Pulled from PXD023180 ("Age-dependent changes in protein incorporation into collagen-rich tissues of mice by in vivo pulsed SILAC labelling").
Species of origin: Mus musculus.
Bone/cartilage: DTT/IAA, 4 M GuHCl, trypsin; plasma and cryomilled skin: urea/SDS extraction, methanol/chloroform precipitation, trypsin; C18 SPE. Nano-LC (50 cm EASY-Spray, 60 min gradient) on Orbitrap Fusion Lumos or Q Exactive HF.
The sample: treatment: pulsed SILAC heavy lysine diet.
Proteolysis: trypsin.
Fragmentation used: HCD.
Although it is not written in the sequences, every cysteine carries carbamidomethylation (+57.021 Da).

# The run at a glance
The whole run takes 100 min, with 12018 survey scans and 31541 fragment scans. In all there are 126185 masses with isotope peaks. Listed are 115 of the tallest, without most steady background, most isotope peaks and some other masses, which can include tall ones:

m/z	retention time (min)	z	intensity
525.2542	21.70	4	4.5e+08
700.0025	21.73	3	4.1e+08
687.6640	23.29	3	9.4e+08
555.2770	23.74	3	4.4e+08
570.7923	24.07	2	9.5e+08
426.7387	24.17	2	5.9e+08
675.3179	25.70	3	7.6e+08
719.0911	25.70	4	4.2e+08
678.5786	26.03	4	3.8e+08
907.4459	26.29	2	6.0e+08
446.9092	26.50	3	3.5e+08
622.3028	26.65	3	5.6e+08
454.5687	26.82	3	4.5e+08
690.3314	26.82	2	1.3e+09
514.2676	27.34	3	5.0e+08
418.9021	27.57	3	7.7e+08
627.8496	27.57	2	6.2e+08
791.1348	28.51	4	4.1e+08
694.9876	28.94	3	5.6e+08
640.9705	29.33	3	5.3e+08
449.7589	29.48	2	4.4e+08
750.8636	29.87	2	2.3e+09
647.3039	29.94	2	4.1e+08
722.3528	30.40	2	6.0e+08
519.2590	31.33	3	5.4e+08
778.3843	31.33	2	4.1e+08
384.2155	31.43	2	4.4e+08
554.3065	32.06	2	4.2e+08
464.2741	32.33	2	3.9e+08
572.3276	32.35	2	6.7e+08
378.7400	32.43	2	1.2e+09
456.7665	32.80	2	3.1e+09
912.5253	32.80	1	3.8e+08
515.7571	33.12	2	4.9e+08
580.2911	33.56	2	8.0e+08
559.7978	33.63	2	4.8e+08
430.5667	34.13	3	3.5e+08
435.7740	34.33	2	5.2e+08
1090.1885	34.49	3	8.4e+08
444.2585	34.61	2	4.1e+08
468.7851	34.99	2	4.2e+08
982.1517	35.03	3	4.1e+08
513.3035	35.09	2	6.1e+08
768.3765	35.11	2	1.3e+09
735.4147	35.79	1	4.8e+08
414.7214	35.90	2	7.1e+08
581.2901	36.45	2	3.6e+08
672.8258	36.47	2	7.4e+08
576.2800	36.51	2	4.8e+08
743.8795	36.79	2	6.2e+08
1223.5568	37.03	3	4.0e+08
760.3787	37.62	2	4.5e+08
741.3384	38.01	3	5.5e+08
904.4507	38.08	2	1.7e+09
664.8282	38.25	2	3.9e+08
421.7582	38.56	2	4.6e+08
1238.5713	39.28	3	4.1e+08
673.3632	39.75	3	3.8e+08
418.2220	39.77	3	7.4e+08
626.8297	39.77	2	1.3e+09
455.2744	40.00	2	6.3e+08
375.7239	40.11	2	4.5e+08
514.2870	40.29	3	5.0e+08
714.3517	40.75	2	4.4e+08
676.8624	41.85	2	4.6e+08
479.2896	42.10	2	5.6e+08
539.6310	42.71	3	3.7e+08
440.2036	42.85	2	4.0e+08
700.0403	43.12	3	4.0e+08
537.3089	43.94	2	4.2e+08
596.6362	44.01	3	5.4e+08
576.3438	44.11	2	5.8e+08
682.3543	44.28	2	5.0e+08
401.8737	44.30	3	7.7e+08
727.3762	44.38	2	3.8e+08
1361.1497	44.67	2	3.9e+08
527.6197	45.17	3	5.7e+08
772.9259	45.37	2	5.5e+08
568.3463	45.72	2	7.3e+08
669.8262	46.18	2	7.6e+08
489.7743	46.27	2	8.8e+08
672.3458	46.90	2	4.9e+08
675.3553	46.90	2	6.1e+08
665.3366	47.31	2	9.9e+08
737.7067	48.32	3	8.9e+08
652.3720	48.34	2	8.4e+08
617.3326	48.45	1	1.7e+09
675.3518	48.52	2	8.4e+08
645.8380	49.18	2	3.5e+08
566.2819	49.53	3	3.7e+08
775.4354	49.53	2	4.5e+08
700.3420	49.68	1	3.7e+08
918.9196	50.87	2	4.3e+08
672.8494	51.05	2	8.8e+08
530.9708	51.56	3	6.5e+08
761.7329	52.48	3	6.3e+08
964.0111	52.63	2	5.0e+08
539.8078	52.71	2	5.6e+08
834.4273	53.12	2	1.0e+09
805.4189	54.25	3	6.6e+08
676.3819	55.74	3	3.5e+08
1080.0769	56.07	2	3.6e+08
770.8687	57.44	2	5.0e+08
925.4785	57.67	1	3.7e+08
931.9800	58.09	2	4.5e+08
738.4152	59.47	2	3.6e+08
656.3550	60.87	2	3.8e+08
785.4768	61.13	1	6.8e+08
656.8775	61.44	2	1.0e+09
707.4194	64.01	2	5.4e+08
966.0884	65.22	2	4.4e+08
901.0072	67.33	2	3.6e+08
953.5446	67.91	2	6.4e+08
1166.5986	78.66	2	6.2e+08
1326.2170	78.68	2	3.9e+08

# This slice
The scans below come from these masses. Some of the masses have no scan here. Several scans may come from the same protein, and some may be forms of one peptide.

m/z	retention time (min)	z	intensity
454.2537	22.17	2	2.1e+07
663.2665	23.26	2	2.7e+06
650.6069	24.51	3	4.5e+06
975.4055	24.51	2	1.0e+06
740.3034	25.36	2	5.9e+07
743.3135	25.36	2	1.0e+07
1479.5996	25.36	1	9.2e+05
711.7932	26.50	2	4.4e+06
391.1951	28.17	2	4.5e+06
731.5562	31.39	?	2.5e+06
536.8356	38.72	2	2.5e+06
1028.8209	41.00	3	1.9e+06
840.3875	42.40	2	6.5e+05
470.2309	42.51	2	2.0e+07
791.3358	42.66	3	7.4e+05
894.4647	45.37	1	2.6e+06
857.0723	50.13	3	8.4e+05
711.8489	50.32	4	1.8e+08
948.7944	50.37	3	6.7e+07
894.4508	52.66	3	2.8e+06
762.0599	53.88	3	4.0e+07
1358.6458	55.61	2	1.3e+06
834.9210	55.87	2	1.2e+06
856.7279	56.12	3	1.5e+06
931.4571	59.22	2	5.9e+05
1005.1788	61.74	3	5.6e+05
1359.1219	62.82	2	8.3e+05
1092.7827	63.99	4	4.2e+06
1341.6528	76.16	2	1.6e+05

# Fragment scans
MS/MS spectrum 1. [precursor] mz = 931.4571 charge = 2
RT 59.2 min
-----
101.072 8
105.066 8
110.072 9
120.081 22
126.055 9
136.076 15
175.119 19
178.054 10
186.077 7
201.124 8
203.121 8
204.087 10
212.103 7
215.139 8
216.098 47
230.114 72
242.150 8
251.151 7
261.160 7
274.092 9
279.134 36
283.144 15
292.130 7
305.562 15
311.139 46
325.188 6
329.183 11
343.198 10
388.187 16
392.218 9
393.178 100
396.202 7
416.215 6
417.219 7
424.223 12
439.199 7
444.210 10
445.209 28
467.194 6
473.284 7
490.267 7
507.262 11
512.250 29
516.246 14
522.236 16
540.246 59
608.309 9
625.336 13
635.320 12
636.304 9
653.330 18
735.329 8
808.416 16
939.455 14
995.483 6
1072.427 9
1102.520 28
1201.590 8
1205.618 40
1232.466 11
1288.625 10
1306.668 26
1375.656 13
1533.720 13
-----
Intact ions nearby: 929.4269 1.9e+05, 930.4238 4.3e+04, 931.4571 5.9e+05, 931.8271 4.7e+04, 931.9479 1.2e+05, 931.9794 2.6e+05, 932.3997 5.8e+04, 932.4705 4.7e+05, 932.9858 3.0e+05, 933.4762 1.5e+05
Fragment ions: 101.072 [Q immonium] | 120.081 [F immonium] | 136.076 [Y immonium] | 175.119 [y1] | 216.098 [b2] | 329.183 [b3] | 416.215 [b4] | 473.284 [y4] | 636.304 [y11-17(2+)] | 808.416 [y7] | 939.455 [y8] | 1102.520 [y9] | 1201.590 [y10] | 1288.625 [y11] | 1375.656 [y12] | 1533.720 [y14]
Putative IDs:
* SQISASSVYMGFMGLQR (prob. 90%)

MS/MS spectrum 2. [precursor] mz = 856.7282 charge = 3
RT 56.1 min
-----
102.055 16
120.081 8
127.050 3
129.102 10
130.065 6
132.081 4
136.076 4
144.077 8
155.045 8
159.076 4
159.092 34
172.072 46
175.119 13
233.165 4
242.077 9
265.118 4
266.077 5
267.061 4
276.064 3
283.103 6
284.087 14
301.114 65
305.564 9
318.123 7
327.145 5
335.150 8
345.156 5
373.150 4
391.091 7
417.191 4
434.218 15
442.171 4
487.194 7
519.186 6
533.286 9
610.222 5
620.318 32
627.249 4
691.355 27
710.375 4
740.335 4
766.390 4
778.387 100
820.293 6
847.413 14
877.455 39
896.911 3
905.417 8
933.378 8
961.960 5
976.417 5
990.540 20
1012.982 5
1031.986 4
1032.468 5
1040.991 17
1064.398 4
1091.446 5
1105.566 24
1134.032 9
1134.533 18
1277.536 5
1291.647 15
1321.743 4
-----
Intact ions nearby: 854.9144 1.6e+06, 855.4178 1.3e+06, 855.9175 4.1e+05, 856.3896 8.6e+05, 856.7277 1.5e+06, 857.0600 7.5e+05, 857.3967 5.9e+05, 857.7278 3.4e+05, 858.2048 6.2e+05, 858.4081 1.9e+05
Fragment ions: 102.055 [E immonium] | 144.077 [a2] | 155.045 [b2-17] | 159.076 [int. GT] | 159.092 [W immonium] | 172.072 [b2] | 175.119 [y1] | 276.064 [int. CD] | 283.103 [b3-18] | 284.087 [b3-17] | 301.114 [b3] | 318.123 [y2-17] | 327.145 [int. WGT-18] | 335.150 [y2] | 345.156 [int. WGT] | 373.150 [int. GEW] | 391.091 [int. CDD] | 417.191 [y3-17] | 434.218 [y3] | 487.194 [b4] | 519.186 [int. CDDK] | 533.286 [y4] | 620.318 [y5] | 627.249 [b6-18] | 691.355 [y6] | 710.375 [y12(2+)] | 740.335 [b7-18] | 778.387 [y7] | 877.455 [y8] | 896.911 [y15-17(2+)] | 905.417 [y15(2+)] | 961.960 [y16(2+)] | 990.540 [y9] | 1031.986 [y18-18(2+)] | 1040.991 [y18(2+)] | 1105.566 [y10] | 1134.032 [y19(2+)] | 1134.533 [y19(2+) isotope] | 1291.647 [y11]
Putative IDs:
* NGEWGTICDDKWDLVSASVVCR selected as M+1 (prob. 99%)

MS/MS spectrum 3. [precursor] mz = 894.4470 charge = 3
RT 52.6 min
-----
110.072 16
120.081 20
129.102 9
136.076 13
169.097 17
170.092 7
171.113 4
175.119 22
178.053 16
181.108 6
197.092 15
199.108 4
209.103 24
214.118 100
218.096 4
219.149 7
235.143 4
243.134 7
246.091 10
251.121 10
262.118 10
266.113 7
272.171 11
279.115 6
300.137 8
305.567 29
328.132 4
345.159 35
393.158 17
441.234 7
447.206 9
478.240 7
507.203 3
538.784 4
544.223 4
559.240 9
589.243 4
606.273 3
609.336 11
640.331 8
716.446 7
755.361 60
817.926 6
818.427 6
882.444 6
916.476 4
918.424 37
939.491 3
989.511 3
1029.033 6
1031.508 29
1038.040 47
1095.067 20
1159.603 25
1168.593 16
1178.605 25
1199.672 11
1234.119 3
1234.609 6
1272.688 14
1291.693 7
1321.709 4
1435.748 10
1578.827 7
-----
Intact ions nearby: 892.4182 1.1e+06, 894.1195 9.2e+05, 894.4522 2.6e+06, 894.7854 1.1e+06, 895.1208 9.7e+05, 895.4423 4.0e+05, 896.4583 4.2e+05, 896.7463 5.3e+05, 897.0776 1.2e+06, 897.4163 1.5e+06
Fragment ions: 110.072 [H immonium] | 120.081 [F immonium] | 136.076 [Y immonium] | 171.113 [int. PT-28] | 175.119 [y1] | 197.092 [b2-17] | 199.108 [int. PT] | 214.118 [b2] | 218.096 [int. NM-28] | 243.134 [int. LE] | 246.091 [int. NM] | 251.121 [int. MF-28] | 262.118 [int. FN] | 279.115 [int. MF] | 328.132 [b3-17] | 345.159 [b3] | 393.158 [int. NMF] | 441.234 [int. PTLE] | 507.203 [int. NMFN] | 559.240 [y4] | 589.243 [b5-17] | 606.273 [b5] | 640.331 [int. PTLEAQ] | 755.361 [y6] | 817.926 [y13(2+)] | 818.427 [y13(2+) isotope] | 882.444 [y14(2+)] | 918.424 [y7] | 989.511 [y16(2+)] | 1029.033 [y17-18(2+)] | 1031.508 [y8] | 1038.040 [y17(2+)] | 1095.067 [y18(2+)] | 1159.603 [y9] | 1168.593 [y19(2+)] | 1234.119 [y20(2+)] | 1234.609 [y20(2+) isotope] | 1272.688 [y10] | 1435.748 [y11]
Putative IDs:
* VNMFNPTLEAQYIKLYPVSCHR selected as M+1 (prob. 90%)

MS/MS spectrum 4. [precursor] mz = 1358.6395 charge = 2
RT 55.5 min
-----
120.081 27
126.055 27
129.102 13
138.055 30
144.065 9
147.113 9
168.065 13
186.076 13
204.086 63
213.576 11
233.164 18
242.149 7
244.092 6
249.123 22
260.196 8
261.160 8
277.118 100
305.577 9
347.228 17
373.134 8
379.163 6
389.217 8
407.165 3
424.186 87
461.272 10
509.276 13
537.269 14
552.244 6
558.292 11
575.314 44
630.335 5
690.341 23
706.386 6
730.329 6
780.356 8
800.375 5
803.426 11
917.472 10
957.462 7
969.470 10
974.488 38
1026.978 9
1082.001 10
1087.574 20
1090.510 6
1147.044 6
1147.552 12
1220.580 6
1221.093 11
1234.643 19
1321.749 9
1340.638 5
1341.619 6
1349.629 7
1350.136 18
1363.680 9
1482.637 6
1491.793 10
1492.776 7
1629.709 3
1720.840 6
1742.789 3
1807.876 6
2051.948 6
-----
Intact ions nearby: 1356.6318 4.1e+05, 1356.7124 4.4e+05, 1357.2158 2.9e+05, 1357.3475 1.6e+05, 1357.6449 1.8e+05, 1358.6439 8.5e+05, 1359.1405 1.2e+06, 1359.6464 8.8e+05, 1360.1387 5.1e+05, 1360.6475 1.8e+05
Fragment ions: 120.081 [F immonium] | 129.102 [y1-18] | 147.113 [y1] | 233.164 [int. FI-28] | 242.149 [int. IQ] | 244.092 [int. QD] | 249.123 [a2] | 260.196 [y2] | 261.160 [int. FI] | 277.118 [b2] | 347.228 [y3] | 373.134 [int. QDE] | 389.217 [int. FIQ] | 424.186 [b3] | 461.272 [y4] | 509.276 [a4] | 537.269 [b4] | 558.292 [y5-17] | 575.314 [y5] | 690.341 [y6] | 780.356 [b6] | 803.426 [y7] | 917.472 [y8] | 974.488 [y9] | 1082.001 [y20-17(2+)] | 1087.574 [y10] | 1090.510 [y20(2+)] | 1147.044 [y21(2+)] | 1147.552 [y21(2+) isotope] | 1220.580 [y22(2+)] | 1221.093 [y22(2+) isotope] | 1234.643 [y11] | 1349.629 [parent-18(2+)] | 1350.136 [parent-17(2+)] | 1363.680 [y12] | 1482.637 [b13] | 1629.709 [b14] | 1720.840 [y16] | 1742.789 [b15] | 1807.876 [y17] | 2051.948 [y19]
Putative IDs:
* FEFIQDESGGDKEFLGNLDNNSLK (prob. 99%)

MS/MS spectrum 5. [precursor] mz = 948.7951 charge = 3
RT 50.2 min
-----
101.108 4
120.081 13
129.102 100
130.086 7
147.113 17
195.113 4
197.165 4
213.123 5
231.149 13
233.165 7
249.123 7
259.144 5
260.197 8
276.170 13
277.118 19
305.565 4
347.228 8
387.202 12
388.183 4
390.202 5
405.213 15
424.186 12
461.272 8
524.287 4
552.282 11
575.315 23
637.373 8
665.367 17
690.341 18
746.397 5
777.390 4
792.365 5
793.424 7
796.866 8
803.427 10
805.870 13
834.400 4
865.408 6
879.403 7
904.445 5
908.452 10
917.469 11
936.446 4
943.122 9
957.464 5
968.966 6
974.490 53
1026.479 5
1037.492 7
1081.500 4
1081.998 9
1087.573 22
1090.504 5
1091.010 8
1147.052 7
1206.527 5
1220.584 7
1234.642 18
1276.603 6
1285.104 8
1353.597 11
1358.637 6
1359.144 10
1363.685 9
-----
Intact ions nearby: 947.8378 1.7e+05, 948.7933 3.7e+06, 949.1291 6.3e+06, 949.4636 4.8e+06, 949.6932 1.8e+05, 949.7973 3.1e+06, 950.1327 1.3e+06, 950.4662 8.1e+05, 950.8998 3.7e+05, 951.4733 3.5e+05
Against scan 4, this peptide measures about 128.10 Da heavier. Shared peaks include scan 4's y8, y9, y10, y11, y12, y20(2+), y21(2+) and y22(2+). Moved by the same mass: scan 4's b2 to 405.213 (b3 here), b3 to 552.282 (b4 here), b4 to 665.367 (b5 here), b6 to 908.452 (b7 here).
Fragment ions: 101.108 [a1] | 120.081 [F immonium] | 129.102 [y1-18] | 130.086 [y1-17] | 147.113 [y1] | 249.123 [int. FE-28] | 259.144 [b2-17] | 260.197 [y2] | 276.170 [b2] | 277.118 [int. FE] | 347.228 [y3] | 387.202 [b3-18] | 388.183 [b3-17] | 390.202 [int. EFI] | 405.213 [b3] | 424.186 [int. FEF] | 461.272 [y4] | 524.287 [a4] | 552.282 [b4] | 575.315 [y5] | 637.373 [a5] | 665.367 [b5] | 690.341 [y6] | 746.397 [y13(2+)] | 793.424 [b6] | 796.866 [b14-18(2+)] | 803.427 [y7] | 805.870 [b14(2+)] | 879.403 [b15(2+)] | 904.445 [y17(2+)] | 908.452 [b7] | 917.469 [y8] | 943.122 [parent-17(3+)] | 957.464 [y9-17] | 968.966 [y18(2+)] | 974.490 [y9] | 1026.479 [y19(2+)] | 1037.492 [b8] | 1081.500 [y20-18(2+)] | 1081.998 [y20-17(2+)] | 1087.573 [y10] | 1090.504 [y20(2+)] | 1091.010 [y20(2+) isotope] | 1147.052 [y21(2+)] | 1220.584 [y22(2+)] | 1234.642 [y11] | 1276.603 [y23-17(2+)] | 1285.104 [y23(2+)] | 1353.597 [b12] | 1358.637 [y24(2+)] | 1359.144 [y24(2+) isotope] | 1363.685 [y12]
Putative IDs:
* KFEFIQDESGGDKEFLGNLDNNSLK (prob. 99%)

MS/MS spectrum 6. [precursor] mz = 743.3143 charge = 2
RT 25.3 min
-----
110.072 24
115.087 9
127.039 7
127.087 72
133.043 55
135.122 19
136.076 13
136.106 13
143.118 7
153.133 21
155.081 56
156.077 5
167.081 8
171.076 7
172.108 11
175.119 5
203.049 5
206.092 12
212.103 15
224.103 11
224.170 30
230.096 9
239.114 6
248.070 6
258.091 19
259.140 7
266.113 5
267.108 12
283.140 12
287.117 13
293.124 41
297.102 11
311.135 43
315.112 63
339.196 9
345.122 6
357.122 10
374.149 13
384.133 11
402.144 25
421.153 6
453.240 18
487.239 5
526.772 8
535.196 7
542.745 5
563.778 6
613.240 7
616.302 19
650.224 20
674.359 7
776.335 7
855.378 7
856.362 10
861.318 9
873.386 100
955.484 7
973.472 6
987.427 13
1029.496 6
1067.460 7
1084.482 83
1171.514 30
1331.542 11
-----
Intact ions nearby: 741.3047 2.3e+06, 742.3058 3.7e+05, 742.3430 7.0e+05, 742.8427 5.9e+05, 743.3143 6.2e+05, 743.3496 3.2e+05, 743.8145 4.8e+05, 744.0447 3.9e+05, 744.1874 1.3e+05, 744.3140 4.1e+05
Fragment ions: 127.087 [a2] | 133.043 [C(cam) immonium] | 135.122 [y1-18] | 136.076 [Y immonium] | 136.106 [y1-17] | 153.133 [y1] | 155.081 [b2] | 212.103 [int. PN] | 224.170 [y2] | 230.096 [int. PC-28] | 248.070 [int. CS] | 258.091 [int. PC] | 287.117 [a3] | 297.102 [b3-18] | 315.112 [b3] | 339.196 [y3] | 345.122 [int. PCS] | 374.149 [a4] | 384.133 [b4-18] | 402.144 [b4] | 421.153 [int. PCY] | 453.240 [y4] | 535.196 [int. NPCY] | 542.745 [y9(2+)] | 613.240 [b6] | 616.302 [y5] | 650.224 [int. PCYND] | 776.335 [y6] | 855.378 [y7-18] | 856.362 [y7-17] | 873.386 [y7] | 987.427 [y8] | 1067.460 [y9-17] | 1084.482 [y9] | 1171.514 [y10] | 1331.542 [y11]
Putative IDs:
* GPCSPNPCYNDAK(+6) (prob. 99%)

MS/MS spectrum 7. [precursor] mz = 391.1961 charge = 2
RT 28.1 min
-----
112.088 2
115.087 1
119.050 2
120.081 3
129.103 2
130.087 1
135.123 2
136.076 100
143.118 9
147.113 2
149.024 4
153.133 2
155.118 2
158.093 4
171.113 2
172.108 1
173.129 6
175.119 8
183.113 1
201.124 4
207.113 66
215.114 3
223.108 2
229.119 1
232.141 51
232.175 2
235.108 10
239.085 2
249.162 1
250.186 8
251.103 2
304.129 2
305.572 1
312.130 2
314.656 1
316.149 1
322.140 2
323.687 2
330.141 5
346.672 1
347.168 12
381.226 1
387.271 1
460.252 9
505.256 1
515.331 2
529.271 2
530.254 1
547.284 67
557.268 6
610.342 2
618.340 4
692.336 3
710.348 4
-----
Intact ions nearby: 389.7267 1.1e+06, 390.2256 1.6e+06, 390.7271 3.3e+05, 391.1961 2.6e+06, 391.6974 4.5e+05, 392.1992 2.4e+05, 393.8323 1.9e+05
Fragment ions: 112.088 [R-17 immonium] | 136.076 [Y immonium] | 158.093 [y1-17] | 173.129 [int. SL-28] | 175.119 [y1] | 183.113 [int. SL-18] | 201.124 [int. SL] | 207.113 [a2] | 215.114 [y2-17] | 223.108 [int. YS-28] | 229.119 [int. LD] | 232.141 [y2] | 235.108 [b2] | 251.103 [int. YS] | 304.129 [b3-18] | 316.149 [int. SLD] | 322.140 [b3] | 330.141 [y3-17] | 346.672 [y6-18(2+)] | 347.168 [y3] | 460.252 [y4] | 529.271 [y5-18] | 530.254 [y5-17] | 547.284 [y5] | 692.336 [y6-18] | 710.348 [y6]
Putative IDs:
* AYSLDGR (prob. 99%)

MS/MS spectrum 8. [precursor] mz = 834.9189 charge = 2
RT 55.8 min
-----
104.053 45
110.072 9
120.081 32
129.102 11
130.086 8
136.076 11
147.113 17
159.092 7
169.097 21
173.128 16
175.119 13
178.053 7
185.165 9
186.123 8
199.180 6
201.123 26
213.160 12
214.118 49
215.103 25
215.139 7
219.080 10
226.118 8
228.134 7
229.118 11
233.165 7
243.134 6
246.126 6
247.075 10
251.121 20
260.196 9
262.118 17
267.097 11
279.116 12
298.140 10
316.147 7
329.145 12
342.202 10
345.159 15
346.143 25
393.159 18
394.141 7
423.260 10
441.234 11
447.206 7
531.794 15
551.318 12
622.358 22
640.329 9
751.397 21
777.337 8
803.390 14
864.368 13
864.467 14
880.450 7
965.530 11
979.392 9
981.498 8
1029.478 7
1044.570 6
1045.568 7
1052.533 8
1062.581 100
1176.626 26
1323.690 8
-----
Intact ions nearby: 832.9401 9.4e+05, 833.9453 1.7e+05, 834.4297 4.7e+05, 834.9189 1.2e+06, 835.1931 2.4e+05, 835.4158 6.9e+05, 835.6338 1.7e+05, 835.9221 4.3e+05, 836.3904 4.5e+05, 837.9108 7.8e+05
Fragment ions: 104.053 [M immonium] | 120.081 [F immonium] | 129.102 [y1-18] | 130.086 [y1-17] | 136.076 [Y immonium] | 147.113 [y1] | 215.103 [b2] | 215.139 [int. TL] | 219.080 [int. N(deam)M-28] | 243.134 [int. LE] | 247.075 [int. N(deam)M] | 251.121 [int. MF-28] | 260.196 [y2] | 262.118 [int. FN] | 279.116 [int. MF] | 329.145 [int. EAQ] | 346.143 [b3] | 393.159 [int. MFN] | 394.141 [int. N(deam)MF] | 423.260 [y3] | 441.234 [int. PTLE] | 531.794 [y9(2+)] | 551.318 [y4] | 622.358 [y5] | 640.329 [int. PTLEAQ] | 751.397 [y6] | 965.530 [y8] | 1029.478 [b9-18] | 1044.570 [y9-18] | 1045.568 [y9-18 isotope] | 1062.581 [y9] | 1176.626 [y10] | 1323.690 [y11]
Putative IDs:
* VN(deam)MFNPTLEAQYIK (prob. 95%)

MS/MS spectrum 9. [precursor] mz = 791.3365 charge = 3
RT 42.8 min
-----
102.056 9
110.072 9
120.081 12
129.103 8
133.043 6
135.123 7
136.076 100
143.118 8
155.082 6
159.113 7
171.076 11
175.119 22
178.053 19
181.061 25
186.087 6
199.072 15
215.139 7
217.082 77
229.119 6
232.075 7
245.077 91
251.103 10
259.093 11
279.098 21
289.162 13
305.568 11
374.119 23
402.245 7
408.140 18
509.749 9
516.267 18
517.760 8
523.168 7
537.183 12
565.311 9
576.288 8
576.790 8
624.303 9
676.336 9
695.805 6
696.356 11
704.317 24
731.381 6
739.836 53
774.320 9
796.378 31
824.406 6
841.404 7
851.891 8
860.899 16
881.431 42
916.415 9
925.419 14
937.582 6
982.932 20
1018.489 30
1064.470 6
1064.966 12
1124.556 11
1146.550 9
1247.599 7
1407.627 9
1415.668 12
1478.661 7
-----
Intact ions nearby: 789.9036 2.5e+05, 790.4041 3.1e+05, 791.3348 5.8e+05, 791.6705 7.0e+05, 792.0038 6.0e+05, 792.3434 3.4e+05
Fragment ions: 102.056 [E immonium] | 110.072 [H immonium] | 133.043 [C(cam) immonium] | 136.076 [Y immonium] | 175.119 [y1] | 186.087 [int. GQ] | 217.082 [a2] | 232.075 [int. AC] | 245.077 [b2] | 251.103 [int. YD-28] | 259.093 [int. EE] | 279.098 [int. YD] | 289.162 [y2] | 374.119 [int. DEE] | 402.245 [y3] | 408.140 [b3] | 509.749 [y8(2+)] | 523.168 [b4] | 537.183 [int. EYDE] | 565.311 [y4] | 624.303 [y10(2+)] | 695.805 [y11-17(2+)] | 696.356 [y5] | 704.317 [y11(2+)] | 739.836 [y12(2+)] | 796.378 [y13(2+)] | 824.406 [y6] | 851.891 [y14-18(2+)] | 860.899 [y14(2+)] | 881.431 [y7] | 916.415 [y15-18(2+)] | 925.419 [y15(2+)] | 982.932 [y16(2+)] | 1018.489 [y8] | 1064.470 [y17(2+)] | 1064.966 [y17(2+) isotope] | 1146.550 [y9] | 1247.599 [y10] | 1407.627 [y11] | 1478.661 [y12]
Putative IDs:
* DEYDEEIACTQHGQMYLNR (prob. 99%)

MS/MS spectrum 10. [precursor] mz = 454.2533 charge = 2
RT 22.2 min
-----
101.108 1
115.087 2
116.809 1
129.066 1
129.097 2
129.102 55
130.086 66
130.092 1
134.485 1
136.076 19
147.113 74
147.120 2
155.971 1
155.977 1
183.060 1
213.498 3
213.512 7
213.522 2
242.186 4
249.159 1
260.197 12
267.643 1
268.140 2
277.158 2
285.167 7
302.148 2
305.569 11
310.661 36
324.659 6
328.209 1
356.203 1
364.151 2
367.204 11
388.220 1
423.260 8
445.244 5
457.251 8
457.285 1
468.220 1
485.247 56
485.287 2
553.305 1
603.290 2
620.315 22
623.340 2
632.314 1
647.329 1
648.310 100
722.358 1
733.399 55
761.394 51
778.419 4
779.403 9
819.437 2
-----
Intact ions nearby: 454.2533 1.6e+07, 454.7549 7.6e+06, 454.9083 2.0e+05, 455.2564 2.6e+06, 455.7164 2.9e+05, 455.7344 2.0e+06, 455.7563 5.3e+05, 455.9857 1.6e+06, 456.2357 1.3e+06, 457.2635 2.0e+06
Fragment ions: 101.108 [K immonium] | 129.066 [b2] | 129.102 [y1-18] | 130.086 [y1-17] | 136.076 [Y immonium] | 147.113 [y1] | 242.186 [y2-18] | 249.159 [int. YL-28] | 260.197 [y2] | 268.140 [b3-17] | 277.158 [int. YL] | 285.167 [b3] | 324.659 [b6(2+)] | 328.209 [a4] | 356.203 [b4] | 364.151 [int. AEY] | 423.260 [y3] | 445.244 [parent-18(2+)] | 457.251 [a5] | 468.220 [b5-17] | 485.247 [b5] | 620.315 [a6] | 623.340 [y5] | 648.310 [b6] | 733.399 [a7] | 761.394 [b7] | 819.437 [y7-17]
Putative IDs:
* AGRAEYLK (prob. 99%)

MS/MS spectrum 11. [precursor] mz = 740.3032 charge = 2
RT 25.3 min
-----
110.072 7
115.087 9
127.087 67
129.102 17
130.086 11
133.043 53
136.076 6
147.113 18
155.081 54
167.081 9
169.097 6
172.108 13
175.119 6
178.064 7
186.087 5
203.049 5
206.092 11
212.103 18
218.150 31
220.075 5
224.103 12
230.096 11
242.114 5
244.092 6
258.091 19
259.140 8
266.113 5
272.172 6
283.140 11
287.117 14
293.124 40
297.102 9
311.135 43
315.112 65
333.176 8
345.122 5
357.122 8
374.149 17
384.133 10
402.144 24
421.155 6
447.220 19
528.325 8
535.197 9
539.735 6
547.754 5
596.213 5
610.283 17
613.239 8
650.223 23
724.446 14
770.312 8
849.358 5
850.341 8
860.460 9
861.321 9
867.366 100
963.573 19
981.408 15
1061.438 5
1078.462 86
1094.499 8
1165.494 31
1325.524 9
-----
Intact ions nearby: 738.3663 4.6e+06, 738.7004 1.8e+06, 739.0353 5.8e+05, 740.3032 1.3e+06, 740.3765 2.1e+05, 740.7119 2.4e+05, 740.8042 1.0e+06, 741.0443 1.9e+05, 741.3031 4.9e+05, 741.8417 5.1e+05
Against scan 6, the neutral mass is about 6.02 Da lighter. Shared peaks include scan 6's b2, b3, b4 and b6. Shifted by that mass: that scan's y1 to 147.113, y2 to 218.150, y3 to 333.176, y4 to 447.220, y5 to 610.283.
Fragment ions: 127.087 [a2] | 129.102 [y1-18] | 130.086 [y1-17] | 133.043 [C(cam) immonium] | 136.076 [Y immonium] | 147.113 [y1] | 155.081 [b2] | 212.103 [int. PN] | 218.150 [y2] | 230.096 [int. PC-28] | 258.091 [int. PC] | 287.117 [a3] | 297.102 [b3-18] | 315.112 [b3] | 333.176 [y3] | 345.122 [int. PCS] | 374.149 [a4] | 384.133 [b4-18] | 402.144 [b4] | 421.155 [int. PCY] | 447.220 [y4] | 535.197 [int. NPCY] | 539.735 [y9(2+)] | 596.213 [b6-17] | 610.283 [y5] | 613.239 [b6] | 650.223 [int. PCYND] | 770.312 [y6] | 849.358 [y7-18] | 850.341 [y7-17] | 867.366 [y7] | 981.408 [y8] | 1061.438 [y9-17] | 1078.462 [y9] | 1165.494 [y10] | 1325.524 [y11]
Putative IDs:
* GPCSPNPCYNDAK (prob. 99%)

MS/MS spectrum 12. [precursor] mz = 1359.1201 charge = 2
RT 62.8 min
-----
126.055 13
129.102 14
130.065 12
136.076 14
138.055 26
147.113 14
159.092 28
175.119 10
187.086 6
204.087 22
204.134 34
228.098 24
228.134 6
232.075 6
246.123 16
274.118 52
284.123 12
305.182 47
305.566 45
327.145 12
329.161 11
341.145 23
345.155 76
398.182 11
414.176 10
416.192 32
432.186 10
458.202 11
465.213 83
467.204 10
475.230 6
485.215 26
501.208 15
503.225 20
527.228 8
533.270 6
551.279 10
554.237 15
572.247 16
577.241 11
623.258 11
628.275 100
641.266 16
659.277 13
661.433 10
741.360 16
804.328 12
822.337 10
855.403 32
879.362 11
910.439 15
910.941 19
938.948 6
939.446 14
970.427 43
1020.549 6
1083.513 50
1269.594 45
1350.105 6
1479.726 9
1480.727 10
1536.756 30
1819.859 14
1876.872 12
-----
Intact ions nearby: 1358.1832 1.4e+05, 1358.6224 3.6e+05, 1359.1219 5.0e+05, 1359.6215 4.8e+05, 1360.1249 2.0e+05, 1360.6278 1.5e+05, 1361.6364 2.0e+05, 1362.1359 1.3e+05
Fragment ions: 129.102 [y1-18] | 136.076 [Y immonium] | 147.113 [y1] | 159.092 [W immonium] | 204.134 [y2] | 228.134 [int. NI] | 246.123 [a2] | 274.118 [b2] | 284.123 [int. PGE] | 305.182 [y3] | 327.145 [b3-18] | 329.161 [int. WAA] | 341.145 [int. GPGE] | 345.155 [b3] | 398.182 [b4-18] | 416.192 [b4] | 465.213 [y4] | 475.230 [a5] | 485.215 [b5-18] | 503.225 [b5] | 551.279 [int. PGEGPI] | 572.247 [b6-18] | 628.275 [y5] | 659.277 [b7-18] | 741.360 [y6] | 822.337 [b8-18] | 855.403 [y7] | 879.362 [b9-18] | 910.439 [y16(2+)] | 910.941 [y16(2+) isotope] | 938.948 [y17(2+)] | 939.446 [y17(2+) isotope] | 970.427 [y8] | 1083.513 [y9] | 1269.594 [y10] | 1350.105 [parent-17(2+)] | 1479.726 [y12] | 1480.727 [y12 isotope] | 1536.756 [y13] | 1819.859 [y16] | 1876.872 [y17]
Putative IDs:
* SWAASSSYGPGEGPIWLDNIYCTGK selected as M+1 (prob. 99%)

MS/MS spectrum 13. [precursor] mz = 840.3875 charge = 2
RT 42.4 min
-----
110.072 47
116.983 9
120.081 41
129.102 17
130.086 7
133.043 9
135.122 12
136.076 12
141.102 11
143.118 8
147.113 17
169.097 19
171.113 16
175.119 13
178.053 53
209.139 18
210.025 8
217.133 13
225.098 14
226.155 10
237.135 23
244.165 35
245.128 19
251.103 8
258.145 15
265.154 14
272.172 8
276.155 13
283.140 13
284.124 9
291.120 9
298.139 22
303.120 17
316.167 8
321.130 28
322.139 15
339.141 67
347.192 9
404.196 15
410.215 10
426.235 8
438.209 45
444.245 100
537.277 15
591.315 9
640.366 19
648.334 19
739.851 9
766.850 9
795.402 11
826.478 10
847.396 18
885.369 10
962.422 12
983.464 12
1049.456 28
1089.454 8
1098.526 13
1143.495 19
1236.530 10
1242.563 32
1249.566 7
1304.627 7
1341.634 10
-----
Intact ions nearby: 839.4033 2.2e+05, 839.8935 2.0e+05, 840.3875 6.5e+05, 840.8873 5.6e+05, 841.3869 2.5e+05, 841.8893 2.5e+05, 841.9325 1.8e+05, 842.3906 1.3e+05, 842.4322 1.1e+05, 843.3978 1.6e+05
Fragment ions: 110.072 [H immonium] | 120.081 [F immonium] | 129.102 [y1-18] | 130.086 [y1-17] | 133.043 [C(cam) immonium] | 141.102 [int. PA-28] | 147.113 [y1] | 169.097 [int. PA] | 209.139 [int. HV-28] | 217.133 [int. FP-28] | 225.098 [int. SH] | 237.135 [int. HV] | 245.128 [int. FP] | 258.145 [y2-18] | 276.155 [y2] | 298.139 [int. PAE] | 316.167 [int. FPA] | 321.130 [b3-18] | 339.141 [b3] | 347.192 [y3] | 410.215 [a4] | 426.235 [y4-18] | 438.209 [b4] | 444.245 [y4] | 537.277 [b5] | 591.315 [y5] | 648.334 [y6] | 739.851 [y13(2+)] | 795.402 [y7] | 885.369 [b8] | 983.464 [y9] | 1089.454 [b10] | 1143.495 [y10] | 1236.530 [b11] | 1242.563 [y11] | 1341.634 [y12]
Putative IDs:
* NSHVVCGMFGFPAEK (prob. 99%)

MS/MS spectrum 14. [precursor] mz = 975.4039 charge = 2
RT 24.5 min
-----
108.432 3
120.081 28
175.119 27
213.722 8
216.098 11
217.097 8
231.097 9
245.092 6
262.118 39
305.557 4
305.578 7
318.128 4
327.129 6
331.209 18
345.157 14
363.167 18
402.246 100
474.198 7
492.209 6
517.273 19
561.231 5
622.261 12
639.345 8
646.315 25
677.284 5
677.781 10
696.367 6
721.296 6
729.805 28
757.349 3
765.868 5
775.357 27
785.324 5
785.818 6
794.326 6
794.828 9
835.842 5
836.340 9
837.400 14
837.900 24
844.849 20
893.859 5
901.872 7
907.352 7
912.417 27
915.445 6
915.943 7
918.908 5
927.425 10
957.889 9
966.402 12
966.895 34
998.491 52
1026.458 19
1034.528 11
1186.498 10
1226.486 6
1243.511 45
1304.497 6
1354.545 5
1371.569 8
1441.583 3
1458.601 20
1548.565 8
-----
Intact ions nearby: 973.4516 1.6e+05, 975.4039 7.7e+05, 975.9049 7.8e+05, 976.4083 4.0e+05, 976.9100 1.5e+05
Fragment ions: 120.081 [F immonium] | 175.119 [y1] | 216.098 [int. NT] | 231.097 [int. TE] | 245.092 [b2-17] | 262.118 [b2] | 318.128 [int. TES] | 331.209 [y3] | 345.157 [b3-18] | 363.167 [b3] | 402.246 [y4] | 474.198 [b4-18] | 492.209 [b4] | 517.273 [y5] | 561.231 [b5-18] | 622.261 [y11(2+)] | 646.315 [y6] | 677.284 [y12-18(2+)] | 677.781 [y12-17(2+)] | 721.296 [y13-17(2+)] | 729.805 [y13(2+)] | 757.349 [y7-18] | 775.357 [y7] | 785.324 [y14-18(2+)] | 785.818 [y14-17(2+)] | 794.326 [y14(2+)] | 794.828 [y14(2+) isotope] | 835.842 [y15-18(2+)] | 836.340 [y15-17(2+)] | 844.849 [y15(2+)] | 901.872 [y16(2+)] | 912.417 [y8] | 966.402 [parent-18(2+)] | 966.895 [parent-17(2+)] | 1026.458 [y9] | 1186.498 [y10] | 1226.486 [y11-17] | 1243.511 [y11] | 1304.497 [b11] | 1354.545 [y12-17] | 1371.569 [y12] | 1441.583 [y13-17] | 1458.601 [y13] | 1548.565 [b13]
Putative IDs:
* FNTESQGCNHEEDAGVR (prob. 99%)

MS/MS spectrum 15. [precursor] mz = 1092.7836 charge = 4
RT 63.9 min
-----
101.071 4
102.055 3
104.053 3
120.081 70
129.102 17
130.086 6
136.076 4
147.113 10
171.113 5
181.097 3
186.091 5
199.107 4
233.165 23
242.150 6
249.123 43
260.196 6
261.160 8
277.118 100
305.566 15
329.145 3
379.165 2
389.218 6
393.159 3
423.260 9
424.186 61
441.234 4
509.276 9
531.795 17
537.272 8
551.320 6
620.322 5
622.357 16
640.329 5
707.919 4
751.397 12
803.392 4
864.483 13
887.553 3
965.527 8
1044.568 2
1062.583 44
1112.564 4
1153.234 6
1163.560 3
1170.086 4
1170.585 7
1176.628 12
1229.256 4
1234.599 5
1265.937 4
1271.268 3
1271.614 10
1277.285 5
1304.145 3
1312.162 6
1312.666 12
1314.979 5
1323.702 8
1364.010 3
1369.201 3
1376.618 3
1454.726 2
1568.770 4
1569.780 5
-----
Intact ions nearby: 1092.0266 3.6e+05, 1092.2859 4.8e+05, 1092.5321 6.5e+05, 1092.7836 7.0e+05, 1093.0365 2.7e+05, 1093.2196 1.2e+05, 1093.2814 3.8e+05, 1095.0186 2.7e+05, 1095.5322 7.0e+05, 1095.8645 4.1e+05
Fragment ions: 101.071 [Q immonium] | 102.055 [E immonium] | 104.053 [M immonium] | 120.081 [F immonium] | 129.102 [y1-18] | 130.086 [y1-17] | 136.076 [Y immonium] | 147.113 [y1] | 171.113 [int. LG] | 181.097 [int. PT-18] | 199.107 [int. PT] | 233.165 [int. FI-28] | 242.150 [int. IQ] | 249.123 [a2] | 260.196 [y2] | 261.160 [int. FI] | 277.118 [b2] | 329.145 [int. EAQ] | 389.218 [int. FIQ] | 393.159 [int. NMF] | 423.260 [y3] | 424.186 [b3] | 441.234 [int. PTLE] | 509.276 [a4] | 531.795 [y9(2+)] | 537.272 [b4] | 551.320 [y4] | 622.357 [y5] | 640.329 [int. PTLEAQ] | 751.397 [y6] | 864.483 [y7] | 965.527 [y8] | 1044.568 [y9-18] | 1062.583 [y9] | 1112.564 [y19(2+)] | 1170.086 [y20(2+)] | 1170.585 [y20(2+) isotope] | 1176.628 [y10] | 1312.162 [y23(2+)] | 1312.666 [y23(2+) isotope] | 1323.702 [y11] | 1454.726 [y12] | 1568.770 [y13] | 1569.780 [y13 isotope]
Putative IDs:
* FEFIQDESGGDKEFLGNLDNNSLKVNMFNPTLEAQYIK selected as M+3 (prob. 80%)
* FEFIQDESGGDKEFLGN(deam)LDNNSLKVNMFNPTLEAQYIK selected as M+2 (prob. 10%)
The 1 Da shift has two readings: isotope or deamidation.

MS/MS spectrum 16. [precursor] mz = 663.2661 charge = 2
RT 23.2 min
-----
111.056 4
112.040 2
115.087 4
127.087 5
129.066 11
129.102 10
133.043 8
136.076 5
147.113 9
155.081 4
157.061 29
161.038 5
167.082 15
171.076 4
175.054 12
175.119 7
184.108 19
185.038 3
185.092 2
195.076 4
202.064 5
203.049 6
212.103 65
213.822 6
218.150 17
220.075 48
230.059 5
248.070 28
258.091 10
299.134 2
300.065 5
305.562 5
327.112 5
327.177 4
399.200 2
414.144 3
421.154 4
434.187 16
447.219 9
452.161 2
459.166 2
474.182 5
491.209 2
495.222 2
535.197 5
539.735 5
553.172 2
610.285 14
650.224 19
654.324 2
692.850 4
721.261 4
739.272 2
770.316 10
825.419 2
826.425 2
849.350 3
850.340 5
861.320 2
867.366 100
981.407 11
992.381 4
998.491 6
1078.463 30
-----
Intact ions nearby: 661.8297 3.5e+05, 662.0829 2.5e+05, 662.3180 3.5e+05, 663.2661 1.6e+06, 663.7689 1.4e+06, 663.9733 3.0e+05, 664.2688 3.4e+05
Relative to scan 11, the neutral mass is about 154.07 Da lighter. Shared peaks include scan 11's y2, y4, y5, y6, y7, y8, y9 and y9(2+). Moved by the same mass: scan 11's b4 to 248.070 (b2 here), b6 to 459.166 (b4 here).
Fragment ions: 129.102 [y1-18] | 133.043 [a1] | 136.076 [Y immonium] | 147.113 [y1] | 167.082 [int. SP-18] | 184.108 [int. PN-28] | 185.092 [int. SP] | 212.103 [int. PN] | 218.150 [y2] | 220.075 [a2] | 230.059 [b2-18] | 248.070 [b2] | 258.091 [int. PC] | 299.134 [int. SPN] | 327.112 [b3-18] | 421.154 [int. PCY] | 434.187 [y7(2+)] | 447.219 [y4] | 459.166 [b4] | 491.209 [y8(2+)] | 535.197 [int. NPCY] | 539.735 [y9(2+)] | 553.172 [int. CYND] | 610.285 [y5] | 650.224 [int. PCYND] | 721.261 [int. PCYNDA] | 770.316 [y6] | 849.350 [y7-18] | 850.340 [y7-17] | 867.366 [y7] | 981.407 [y8] | 1078.463 [y9]
Putative IDs:
* CSPNPCYNDAK (prob. 99%)

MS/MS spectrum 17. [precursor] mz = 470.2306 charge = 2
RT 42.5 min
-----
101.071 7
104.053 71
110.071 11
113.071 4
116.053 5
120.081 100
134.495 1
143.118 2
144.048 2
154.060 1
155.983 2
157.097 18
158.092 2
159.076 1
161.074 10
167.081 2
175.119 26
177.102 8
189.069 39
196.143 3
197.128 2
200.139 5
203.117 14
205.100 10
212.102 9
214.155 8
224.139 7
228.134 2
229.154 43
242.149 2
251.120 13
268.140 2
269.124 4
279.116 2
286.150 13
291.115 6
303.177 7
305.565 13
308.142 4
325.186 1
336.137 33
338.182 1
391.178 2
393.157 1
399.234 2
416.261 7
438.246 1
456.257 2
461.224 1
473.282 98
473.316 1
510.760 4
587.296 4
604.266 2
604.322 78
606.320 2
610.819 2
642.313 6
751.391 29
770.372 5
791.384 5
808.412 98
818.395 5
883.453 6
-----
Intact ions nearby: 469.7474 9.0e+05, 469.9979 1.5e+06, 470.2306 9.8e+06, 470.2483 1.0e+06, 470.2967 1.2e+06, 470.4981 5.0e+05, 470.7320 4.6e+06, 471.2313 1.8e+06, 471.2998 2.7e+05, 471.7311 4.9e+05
Relative to scan 1, this peptide measures about 922.45 Da lighter. Recurring here: that scan's y1, y4 and y7.
Fragment ions: 101.071 [Q immonium] | 104.053 [M immonium] | 120.081 [F immonium] | 158.092 [y1-17] | 161.074 [a2] | 175.119 [y1] | 177.102 [int. GF-28] | 189.069 [b2] | 205.100 [int. GF] | 214.155 [int. LQ-28] | 242.149 [int. LQ] | 251.120 [int. FM-28] | 279.116 [int. FM] | 286.150 [y2-17] | 303.177 [y2] | 308.142 [a3] | 336.137 [b3] | 393.157 [int. GFMG] | 399.234 [y3-17] | 416.261 [y3] | 456.257 [y4-17] | 461.224 [parent-18(2+)] | 473.282 [y4] | 587.296 [y5-17] | 604.322 [y5] | 751.391 [y6] | 791.384 [y7-17] | 808.412 [y7]
Putative IDs:
* MGFMGLQR (prob. 99%)

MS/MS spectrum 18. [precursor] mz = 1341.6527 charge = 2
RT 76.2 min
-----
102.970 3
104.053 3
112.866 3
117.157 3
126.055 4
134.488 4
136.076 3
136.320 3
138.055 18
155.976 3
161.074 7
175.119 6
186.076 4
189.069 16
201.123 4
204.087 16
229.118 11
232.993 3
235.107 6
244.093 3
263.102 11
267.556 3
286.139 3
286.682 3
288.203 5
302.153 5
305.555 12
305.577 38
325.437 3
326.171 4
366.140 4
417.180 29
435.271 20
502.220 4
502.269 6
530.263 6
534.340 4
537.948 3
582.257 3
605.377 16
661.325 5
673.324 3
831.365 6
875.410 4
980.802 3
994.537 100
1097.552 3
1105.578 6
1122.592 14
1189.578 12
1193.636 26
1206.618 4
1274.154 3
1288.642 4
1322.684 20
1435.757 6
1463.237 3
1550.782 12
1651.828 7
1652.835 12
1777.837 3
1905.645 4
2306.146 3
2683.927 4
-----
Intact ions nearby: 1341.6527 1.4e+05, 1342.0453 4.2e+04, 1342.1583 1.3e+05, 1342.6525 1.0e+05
Fragment ions: 104.053 [M immonium] | 136.076 [Y immonium] | 161.074 [a2] | 175.119 [y1] | 189.069 [b2] | 201.123 [int. SL] | 229.118 [int. LD] | 286.139 [int. DIG] | 288.203 [y2] | 302.153 [b3] | 417.180 [b4] | 435.271 [y3] | 502.269 [a5] | 530.263 [b5] | 534.340 [y4] | 605.377 [y5] | 994.537 [y8] | 1122.592 [y9] | 1193.636 [y10] | 1322.684 [y11] | 1435.757 [y12] | 1550.782 [y13] | 1651.828 [y14] | 1652.835 [y14 isotope]
Putative IDs:
* GMLDIGDESLTDLEAQPYEAVFLR (prob. 99%)

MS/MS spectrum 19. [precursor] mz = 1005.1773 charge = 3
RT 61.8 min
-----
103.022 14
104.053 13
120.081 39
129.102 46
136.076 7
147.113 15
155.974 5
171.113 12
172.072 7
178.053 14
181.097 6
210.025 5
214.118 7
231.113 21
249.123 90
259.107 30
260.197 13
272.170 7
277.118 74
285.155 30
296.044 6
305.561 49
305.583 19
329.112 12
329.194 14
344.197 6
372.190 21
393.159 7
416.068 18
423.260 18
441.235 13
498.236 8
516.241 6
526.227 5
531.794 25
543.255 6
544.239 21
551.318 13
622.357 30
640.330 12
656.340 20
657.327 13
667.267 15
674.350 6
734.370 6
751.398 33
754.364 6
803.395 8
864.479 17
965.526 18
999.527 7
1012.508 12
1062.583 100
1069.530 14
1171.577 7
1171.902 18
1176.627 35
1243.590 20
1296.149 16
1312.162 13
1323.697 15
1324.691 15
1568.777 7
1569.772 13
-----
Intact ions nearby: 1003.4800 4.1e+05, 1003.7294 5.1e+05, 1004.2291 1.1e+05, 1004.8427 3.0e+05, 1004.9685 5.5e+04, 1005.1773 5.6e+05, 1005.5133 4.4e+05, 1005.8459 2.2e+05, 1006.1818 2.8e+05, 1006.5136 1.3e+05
Fragment ions: 104.053 [M immonium] | 120.081 [F immonium] | 129.102 [y1-18] | 136.076 [Y immonium] | 147.113 [y1] | 171.113 [int. LG] | 172.072 [int. GN] | 214.118 [int. VN] | 249.123 [a2] | 259.107 [b2-18] | 260.197 [y2] | 277.118 [b2] | 285.155 [int. LGN] | 372.190 [b3-18] | 393.159 [int. NMF] | 423.260 [y3] | 441.235 [int. PTLE] | 531.794 [y9(2+)] | 543.255 [b5-18] | 544.239 [b5-17] | 551.318 [y4] | 622.357 [y5] | 640.330 [int. PTLEAQ] | 656.340 [b6-18] | 657.327 [b6-17] | 674.350 [b6] | 734.370 [y6-17] | 751.398 [y6] | 864.479 [y7] | 965.526 [y8] | 1062.583 [y9] | 1176.627 [y10] | 1312.162 [y23(2+)] | 1323.697 [y11] | 1324.691 [y11 isotope] | 1568.777 [y13] | 1569.772 [y13 isotope]
Putative IDs:
* EFLGNLDNNSLKVNMFNPTLEAQYIK selected as M+1 (prob. 98%)

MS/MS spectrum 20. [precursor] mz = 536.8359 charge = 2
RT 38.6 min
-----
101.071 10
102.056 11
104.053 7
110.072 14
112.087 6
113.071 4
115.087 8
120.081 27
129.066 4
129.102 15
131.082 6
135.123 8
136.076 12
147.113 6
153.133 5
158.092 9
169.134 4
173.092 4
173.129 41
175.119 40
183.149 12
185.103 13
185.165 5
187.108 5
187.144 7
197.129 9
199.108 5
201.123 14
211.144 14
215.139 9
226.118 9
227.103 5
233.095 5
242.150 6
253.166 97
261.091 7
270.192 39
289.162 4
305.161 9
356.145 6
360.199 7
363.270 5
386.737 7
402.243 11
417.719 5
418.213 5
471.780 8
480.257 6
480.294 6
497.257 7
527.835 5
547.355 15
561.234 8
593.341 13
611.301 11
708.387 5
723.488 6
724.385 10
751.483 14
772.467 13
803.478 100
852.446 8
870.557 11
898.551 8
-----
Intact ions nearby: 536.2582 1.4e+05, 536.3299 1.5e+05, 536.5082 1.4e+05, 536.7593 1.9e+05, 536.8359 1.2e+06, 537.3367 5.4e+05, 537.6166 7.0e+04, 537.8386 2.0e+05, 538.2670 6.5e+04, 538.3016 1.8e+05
Fragment ions: 112.087 [R-17 immonium] | 120.081 [F immonium] | 158.092 [y1-17] | 173.129 [int. LS-28] | 175.119 [y1] | 183.149 [int. PI-28] | 201.123 [int. LS] | 211.144 [int. PI] | 253.166 [b2-17] | 270.192 [b2] | 305.161 [y2-17] | 402.243 [y7(2+)] | 471.780 [y8-17(2+)] | 480.257 [y4] | 480.294 [y8(2+)] | 527.835 [parent-18(2+)] | 593.341 [y5] | 723.488 [a7] | 751.483 [b7] | 803.478 [y7] | 870.557 [a8] | 898.551 [b8]
Putative IDs:
* IRPILSAFR (prob. 99%)

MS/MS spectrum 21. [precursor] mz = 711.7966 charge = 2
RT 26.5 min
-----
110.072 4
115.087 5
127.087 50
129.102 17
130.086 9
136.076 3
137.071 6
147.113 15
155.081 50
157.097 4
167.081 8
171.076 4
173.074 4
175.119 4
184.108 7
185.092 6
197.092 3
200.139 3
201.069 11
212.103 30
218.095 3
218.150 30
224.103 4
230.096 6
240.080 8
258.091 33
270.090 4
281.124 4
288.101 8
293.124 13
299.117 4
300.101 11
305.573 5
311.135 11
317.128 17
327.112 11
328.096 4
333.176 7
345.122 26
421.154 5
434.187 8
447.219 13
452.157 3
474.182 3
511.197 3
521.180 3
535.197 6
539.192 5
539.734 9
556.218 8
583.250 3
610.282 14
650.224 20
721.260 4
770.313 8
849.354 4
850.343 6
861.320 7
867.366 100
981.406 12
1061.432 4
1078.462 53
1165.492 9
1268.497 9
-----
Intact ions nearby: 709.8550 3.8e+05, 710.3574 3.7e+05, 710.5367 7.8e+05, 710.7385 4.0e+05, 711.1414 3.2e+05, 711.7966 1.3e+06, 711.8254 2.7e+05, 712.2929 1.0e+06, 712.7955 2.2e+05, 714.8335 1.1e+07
Against scan 11, this peptide measures about 57.01 Da lighter. Recurring here: scan 11's y4, y5, y6, y7, y8, y9, y9(2+) and y10. Shifted by that mass: scan 11's b3 to 258.091 (b2 here), b4 to 345.122 (b3 here), b6 to 556.218 (b5 here).
Fragment ions: 129.102 [y1-18] | 130.086 [y1-17] | 136.076 [Y immonium] | 147.113 [y1] | 157.097 [int. SP-28] | 167.081 [int. SP-18] | 184.108 [int. PN-28] | 185.092 [int. SP] | 200.139 [y2-18] | 212.103 [int. PN] | 218.150 [y2] | 230.096 [a2] | 240.080 [b2-18] | 258.091 [b2] | 317.128 [a3] | 327.112 [b3-18] | 333.176 [y3] | 345.122 [b3] | 421.154 [int. PCY] | 434.187 [y7(2+)] | 447.219 [y4] | 535.197 [int. NPCY] | 539.192 [b5-17] | 539.734 [y9(2+)] | 556.218 [b5] | 583.250 [y10(2+)] | 610.282 [y5] | 650.224 [int. PCYND] | 721.260 [int. PCYNDA] | 770.313 [y6] | 849.354 [y7-18] | 850.343 [y7-17] | 867.366 [y7] | 981.406 [y8] | 1061.432 [y9-17] | 1078.462 [y9] | 1165.492 [y10]
Putative IDs:
* PCSPNPCYNDAK (prob. 90%)

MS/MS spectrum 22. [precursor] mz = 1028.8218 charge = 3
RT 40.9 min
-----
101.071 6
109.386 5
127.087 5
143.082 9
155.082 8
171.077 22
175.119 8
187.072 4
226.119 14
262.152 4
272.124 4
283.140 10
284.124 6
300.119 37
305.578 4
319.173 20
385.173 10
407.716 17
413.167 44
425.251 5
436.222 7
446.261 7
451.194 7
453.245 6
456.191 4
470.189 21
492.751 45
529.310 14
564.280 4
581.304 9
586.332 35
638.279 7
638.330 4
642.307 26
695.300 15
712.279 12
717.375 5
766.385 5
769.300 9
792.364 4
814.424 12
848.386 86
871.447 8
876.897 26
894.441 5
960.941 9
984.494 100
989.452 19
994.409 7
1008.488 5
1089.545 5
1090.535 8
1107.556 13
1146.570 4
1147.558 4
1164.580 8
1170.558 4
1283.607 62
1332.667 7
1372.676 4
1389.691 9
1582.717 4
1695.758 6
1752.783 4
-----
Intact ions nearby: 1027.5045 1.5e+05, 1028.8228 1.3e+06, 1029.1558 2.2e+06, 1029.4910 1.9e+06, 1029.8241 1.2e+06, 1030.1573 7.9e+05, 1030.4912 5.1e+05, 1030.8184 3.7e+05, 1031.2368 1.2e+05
Fragment ions: 101.071 [Q immonium] | 127.087 [a2] | 143.082 [int. GP(ox)-28] | 155.082 [b2] | 171.077 [int. GP(ox)] | 175.119 [y1] | 187.072 [int. GE] | 226.119 [int. PQ] | 262.152 [y2] | 283.140 [b3] | 284.124 [int. GP(ox)P(ox)] | 300.119 [int. P(ox)GE] | 319.173 [y3] | 407.716 [y8(2+)] | 413.167 [int. P(ox)P(ox)GE] | 425.251 [a5] | 436.222 [y9(2+)] | 453.245 [b5] | 456.191 [int. P(ox)GPMG] | 470.189 [int. P(ox)GEP(ox)G] | 492.751 [y10(2+)] | 529.310 [y5] | 564.280 [b6-17] | 581.304 [b6] | 586.332 [y6] | 638.330 [b7] | 642.307 [y13(2+)] | 717.375 [y7] | 766.385 [b8] | 814.424 [y8] | 848.386 [y17(2+)] | 871.447 [y9] | 876.897 [y18(2+)] | 894.441 [b9] | 960.941 [y20(2+)] | 984.494 [y10] | 989.452 [y21(2+)] | 1008.488 [b11] | 1089.545 [b12-18] | 1090.535 [b12-17] | 1107.556 [b12] | 1146.570 [b13-18] | 1147.558 [b13-17] | 1164.580 [b13] | 1170.558 [y12] | 1283.607 [y13] | 1332.667 [b15] | 1389.691 [b16] | 1582.717 [y16] | 1695.758 [y17] | 1752.783 [y18]
Putative IDs:
* GPQGLQGQQGGVGPAGP(ox)P(ox)GEP(ox)GEP(ox)GPMGPIGSR (prob. 75%)

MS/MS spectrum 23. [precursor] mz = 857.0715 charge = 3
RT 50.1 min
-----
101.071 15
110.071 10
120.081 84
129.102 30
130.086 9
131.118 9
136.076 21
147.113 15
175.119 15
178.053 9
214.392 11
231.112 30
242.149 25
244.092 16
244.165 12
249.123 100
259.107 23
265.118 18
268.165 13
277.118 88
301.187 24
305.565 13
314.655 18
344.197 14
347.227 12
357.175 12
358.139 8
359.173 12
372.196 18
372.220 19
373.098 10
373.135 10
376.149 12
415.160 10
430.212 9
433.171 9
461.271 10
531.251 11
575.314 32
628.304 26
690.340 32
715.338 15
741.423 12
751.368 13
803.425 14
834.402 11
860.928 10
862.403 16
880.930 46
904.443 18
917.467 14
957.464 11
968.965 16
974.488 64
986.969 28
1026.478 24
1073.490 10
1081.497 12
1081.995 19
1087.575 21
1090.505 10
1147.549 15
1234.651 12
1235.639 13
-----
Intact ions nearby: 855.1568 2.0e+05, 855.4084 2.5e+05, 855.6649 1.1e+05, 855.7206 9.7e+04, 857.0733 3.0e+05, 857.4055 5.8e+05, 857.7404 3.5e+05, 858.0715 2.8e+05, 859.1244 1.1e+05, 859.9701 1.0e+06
Compared with scan 4, this peptide measures about 147.07 Da lighter. Shared peaks include that scan's y5, y6, y7, y8, y9, y10, y11 and y20(2+). Shifted by that mass: that scan's b3 to 277.118 (b2 here).
Fragment ions: 101.071 [Q immonium] | 120.081 [F immonium] | 129.102 [y1-18] | 130.086 [y1-17] | 147.113 [y1] | 242.149 [int. IQ] | 244.092 [int. QD] | 249.123 [a2] | 259.107 [b2-18] | 277.118 [b2] | 347.227 [y3] | 357.175 [int. IQD] | 373.135 [int. QDE] | 461.271 [y4] | 575.314 [y5] | 690.340 [y6] | 803.425 [y7] | 860.928 [y16(2+)] | 904.443 [y17(2+)] | 917.467 [y8] | 957.464 [y9-17] | 968.965 [y18(2+)] | 974.488 [y9] | 1026.478 [y19(2+)] | 1081.497 [y20-18(2+)] | 1081.995 [y20-17(2+)] | 1087.575 [y10] | 1090.505 [y20(2+)] | 1234.651 [y11] | 1235.639 [y11 isotope]
Putative IDs:
* EFIQDESGGDKEFLGNLDNNSLK (prob. 99%)

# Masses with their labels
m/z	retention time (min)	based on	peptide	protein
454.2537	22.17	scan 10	AGRAEYLK	Mfge8
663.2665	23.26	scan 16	CSPNPCYNDAK	Mfge8
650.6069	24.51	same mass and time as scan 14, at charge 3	FNTESQGCNHEEDAGVR	Loxl2
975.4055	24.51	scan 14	FNTESQGCNHEEDAGVR	Loxl2
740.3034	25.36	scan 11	GPCSPNPCYNDAK	Mfge8
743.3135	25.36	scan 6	GPCSPNPCYNDAK(+6)	Mfge8
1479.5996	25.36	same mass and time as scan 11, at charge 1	GPCSPNPCYNDAK	Mfge8
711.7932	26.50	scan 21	PCSPNPCYNDAK	Mfge8
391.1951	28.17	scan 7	AYSLDGR	Mfge8
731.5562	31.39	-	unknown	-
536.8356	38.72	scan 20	IRPILSAFR	Loxl2
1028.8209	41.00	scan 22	GPQGLQGQQGGVGPAGP(ox)P(ox)GEP(ox)GEP(ox)GPMGPIGSR (uncertain)	Col5a2, if the peptide is right
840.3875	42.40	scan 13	NSHVVCGMFGFPAEK	Loxl2
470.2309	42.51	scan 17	MGFMGLQR	Mfge8
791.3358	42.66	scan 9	DEYDEEIACTQHGQMYLNR	Col5a2
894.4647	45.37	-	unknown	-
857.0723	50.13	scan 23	EFIQDESGGDKEFLGNLDNNSLK	Mfge8
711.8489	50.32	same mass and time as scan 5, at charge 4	KFEFIQDESGGDKEFLGNLDNNSLK	Mfge8
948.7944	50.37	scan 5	KFEFIQDESGGDKEFLGNLDNNSLK	Mfge8
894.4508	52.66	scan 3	VNMFNPTLEAQYIKLYPVSCHR selected as M+1	Mfge8
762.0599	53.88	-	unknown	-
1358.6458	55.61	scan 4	FEFIQDESGGDKEFLGNLDNNSLK	Mfge8
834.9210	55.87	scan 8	VN(deam)MFNPTLEAQYIK	Mfge8
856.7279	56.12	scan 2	NGEWGTICDDKWDLVSASVVCR selected as M+1	Loxl2
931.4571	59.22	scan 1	SQISASSVYMGFMGLQR	Mfge8
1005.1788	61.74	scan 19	EFLGNLDNNSLKVNMFNPTLEAQYIK selected as M+1	Mfge8
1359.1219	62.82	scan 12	SWAASSSYGPGEGPIWLDNIYCTGK selected as M+1	Loxl2
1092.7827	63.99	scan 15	FEFIQDESGGDKEFLGNLDNNSLKVNMFNPTLEAQYIK selected as M+3 (uncertain)	Mfge8
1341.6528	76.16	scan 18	GMLDIGDESLTDLEAQPYEAVFLR	P3h4

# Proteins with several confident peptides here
- Scans 1, 3, 4, 5, 6, 7, 8, 10, 11, 15, 16, 17, 19, 21 and 23: 14 peptides of Lactadherin (Mfge8, P21956). These scans cover residues 66-78, 162-178, 227-234 and 239-292 of its 463 residues.
- Scans 2, 12, 13, 14 and 20: 5 peptides of Lysyl oxidase homolog 2 (Loxl2, P58022). These scans cover residues 110-134, 191-199, 229-243, 347-368 and 410-426 of its 776 residues.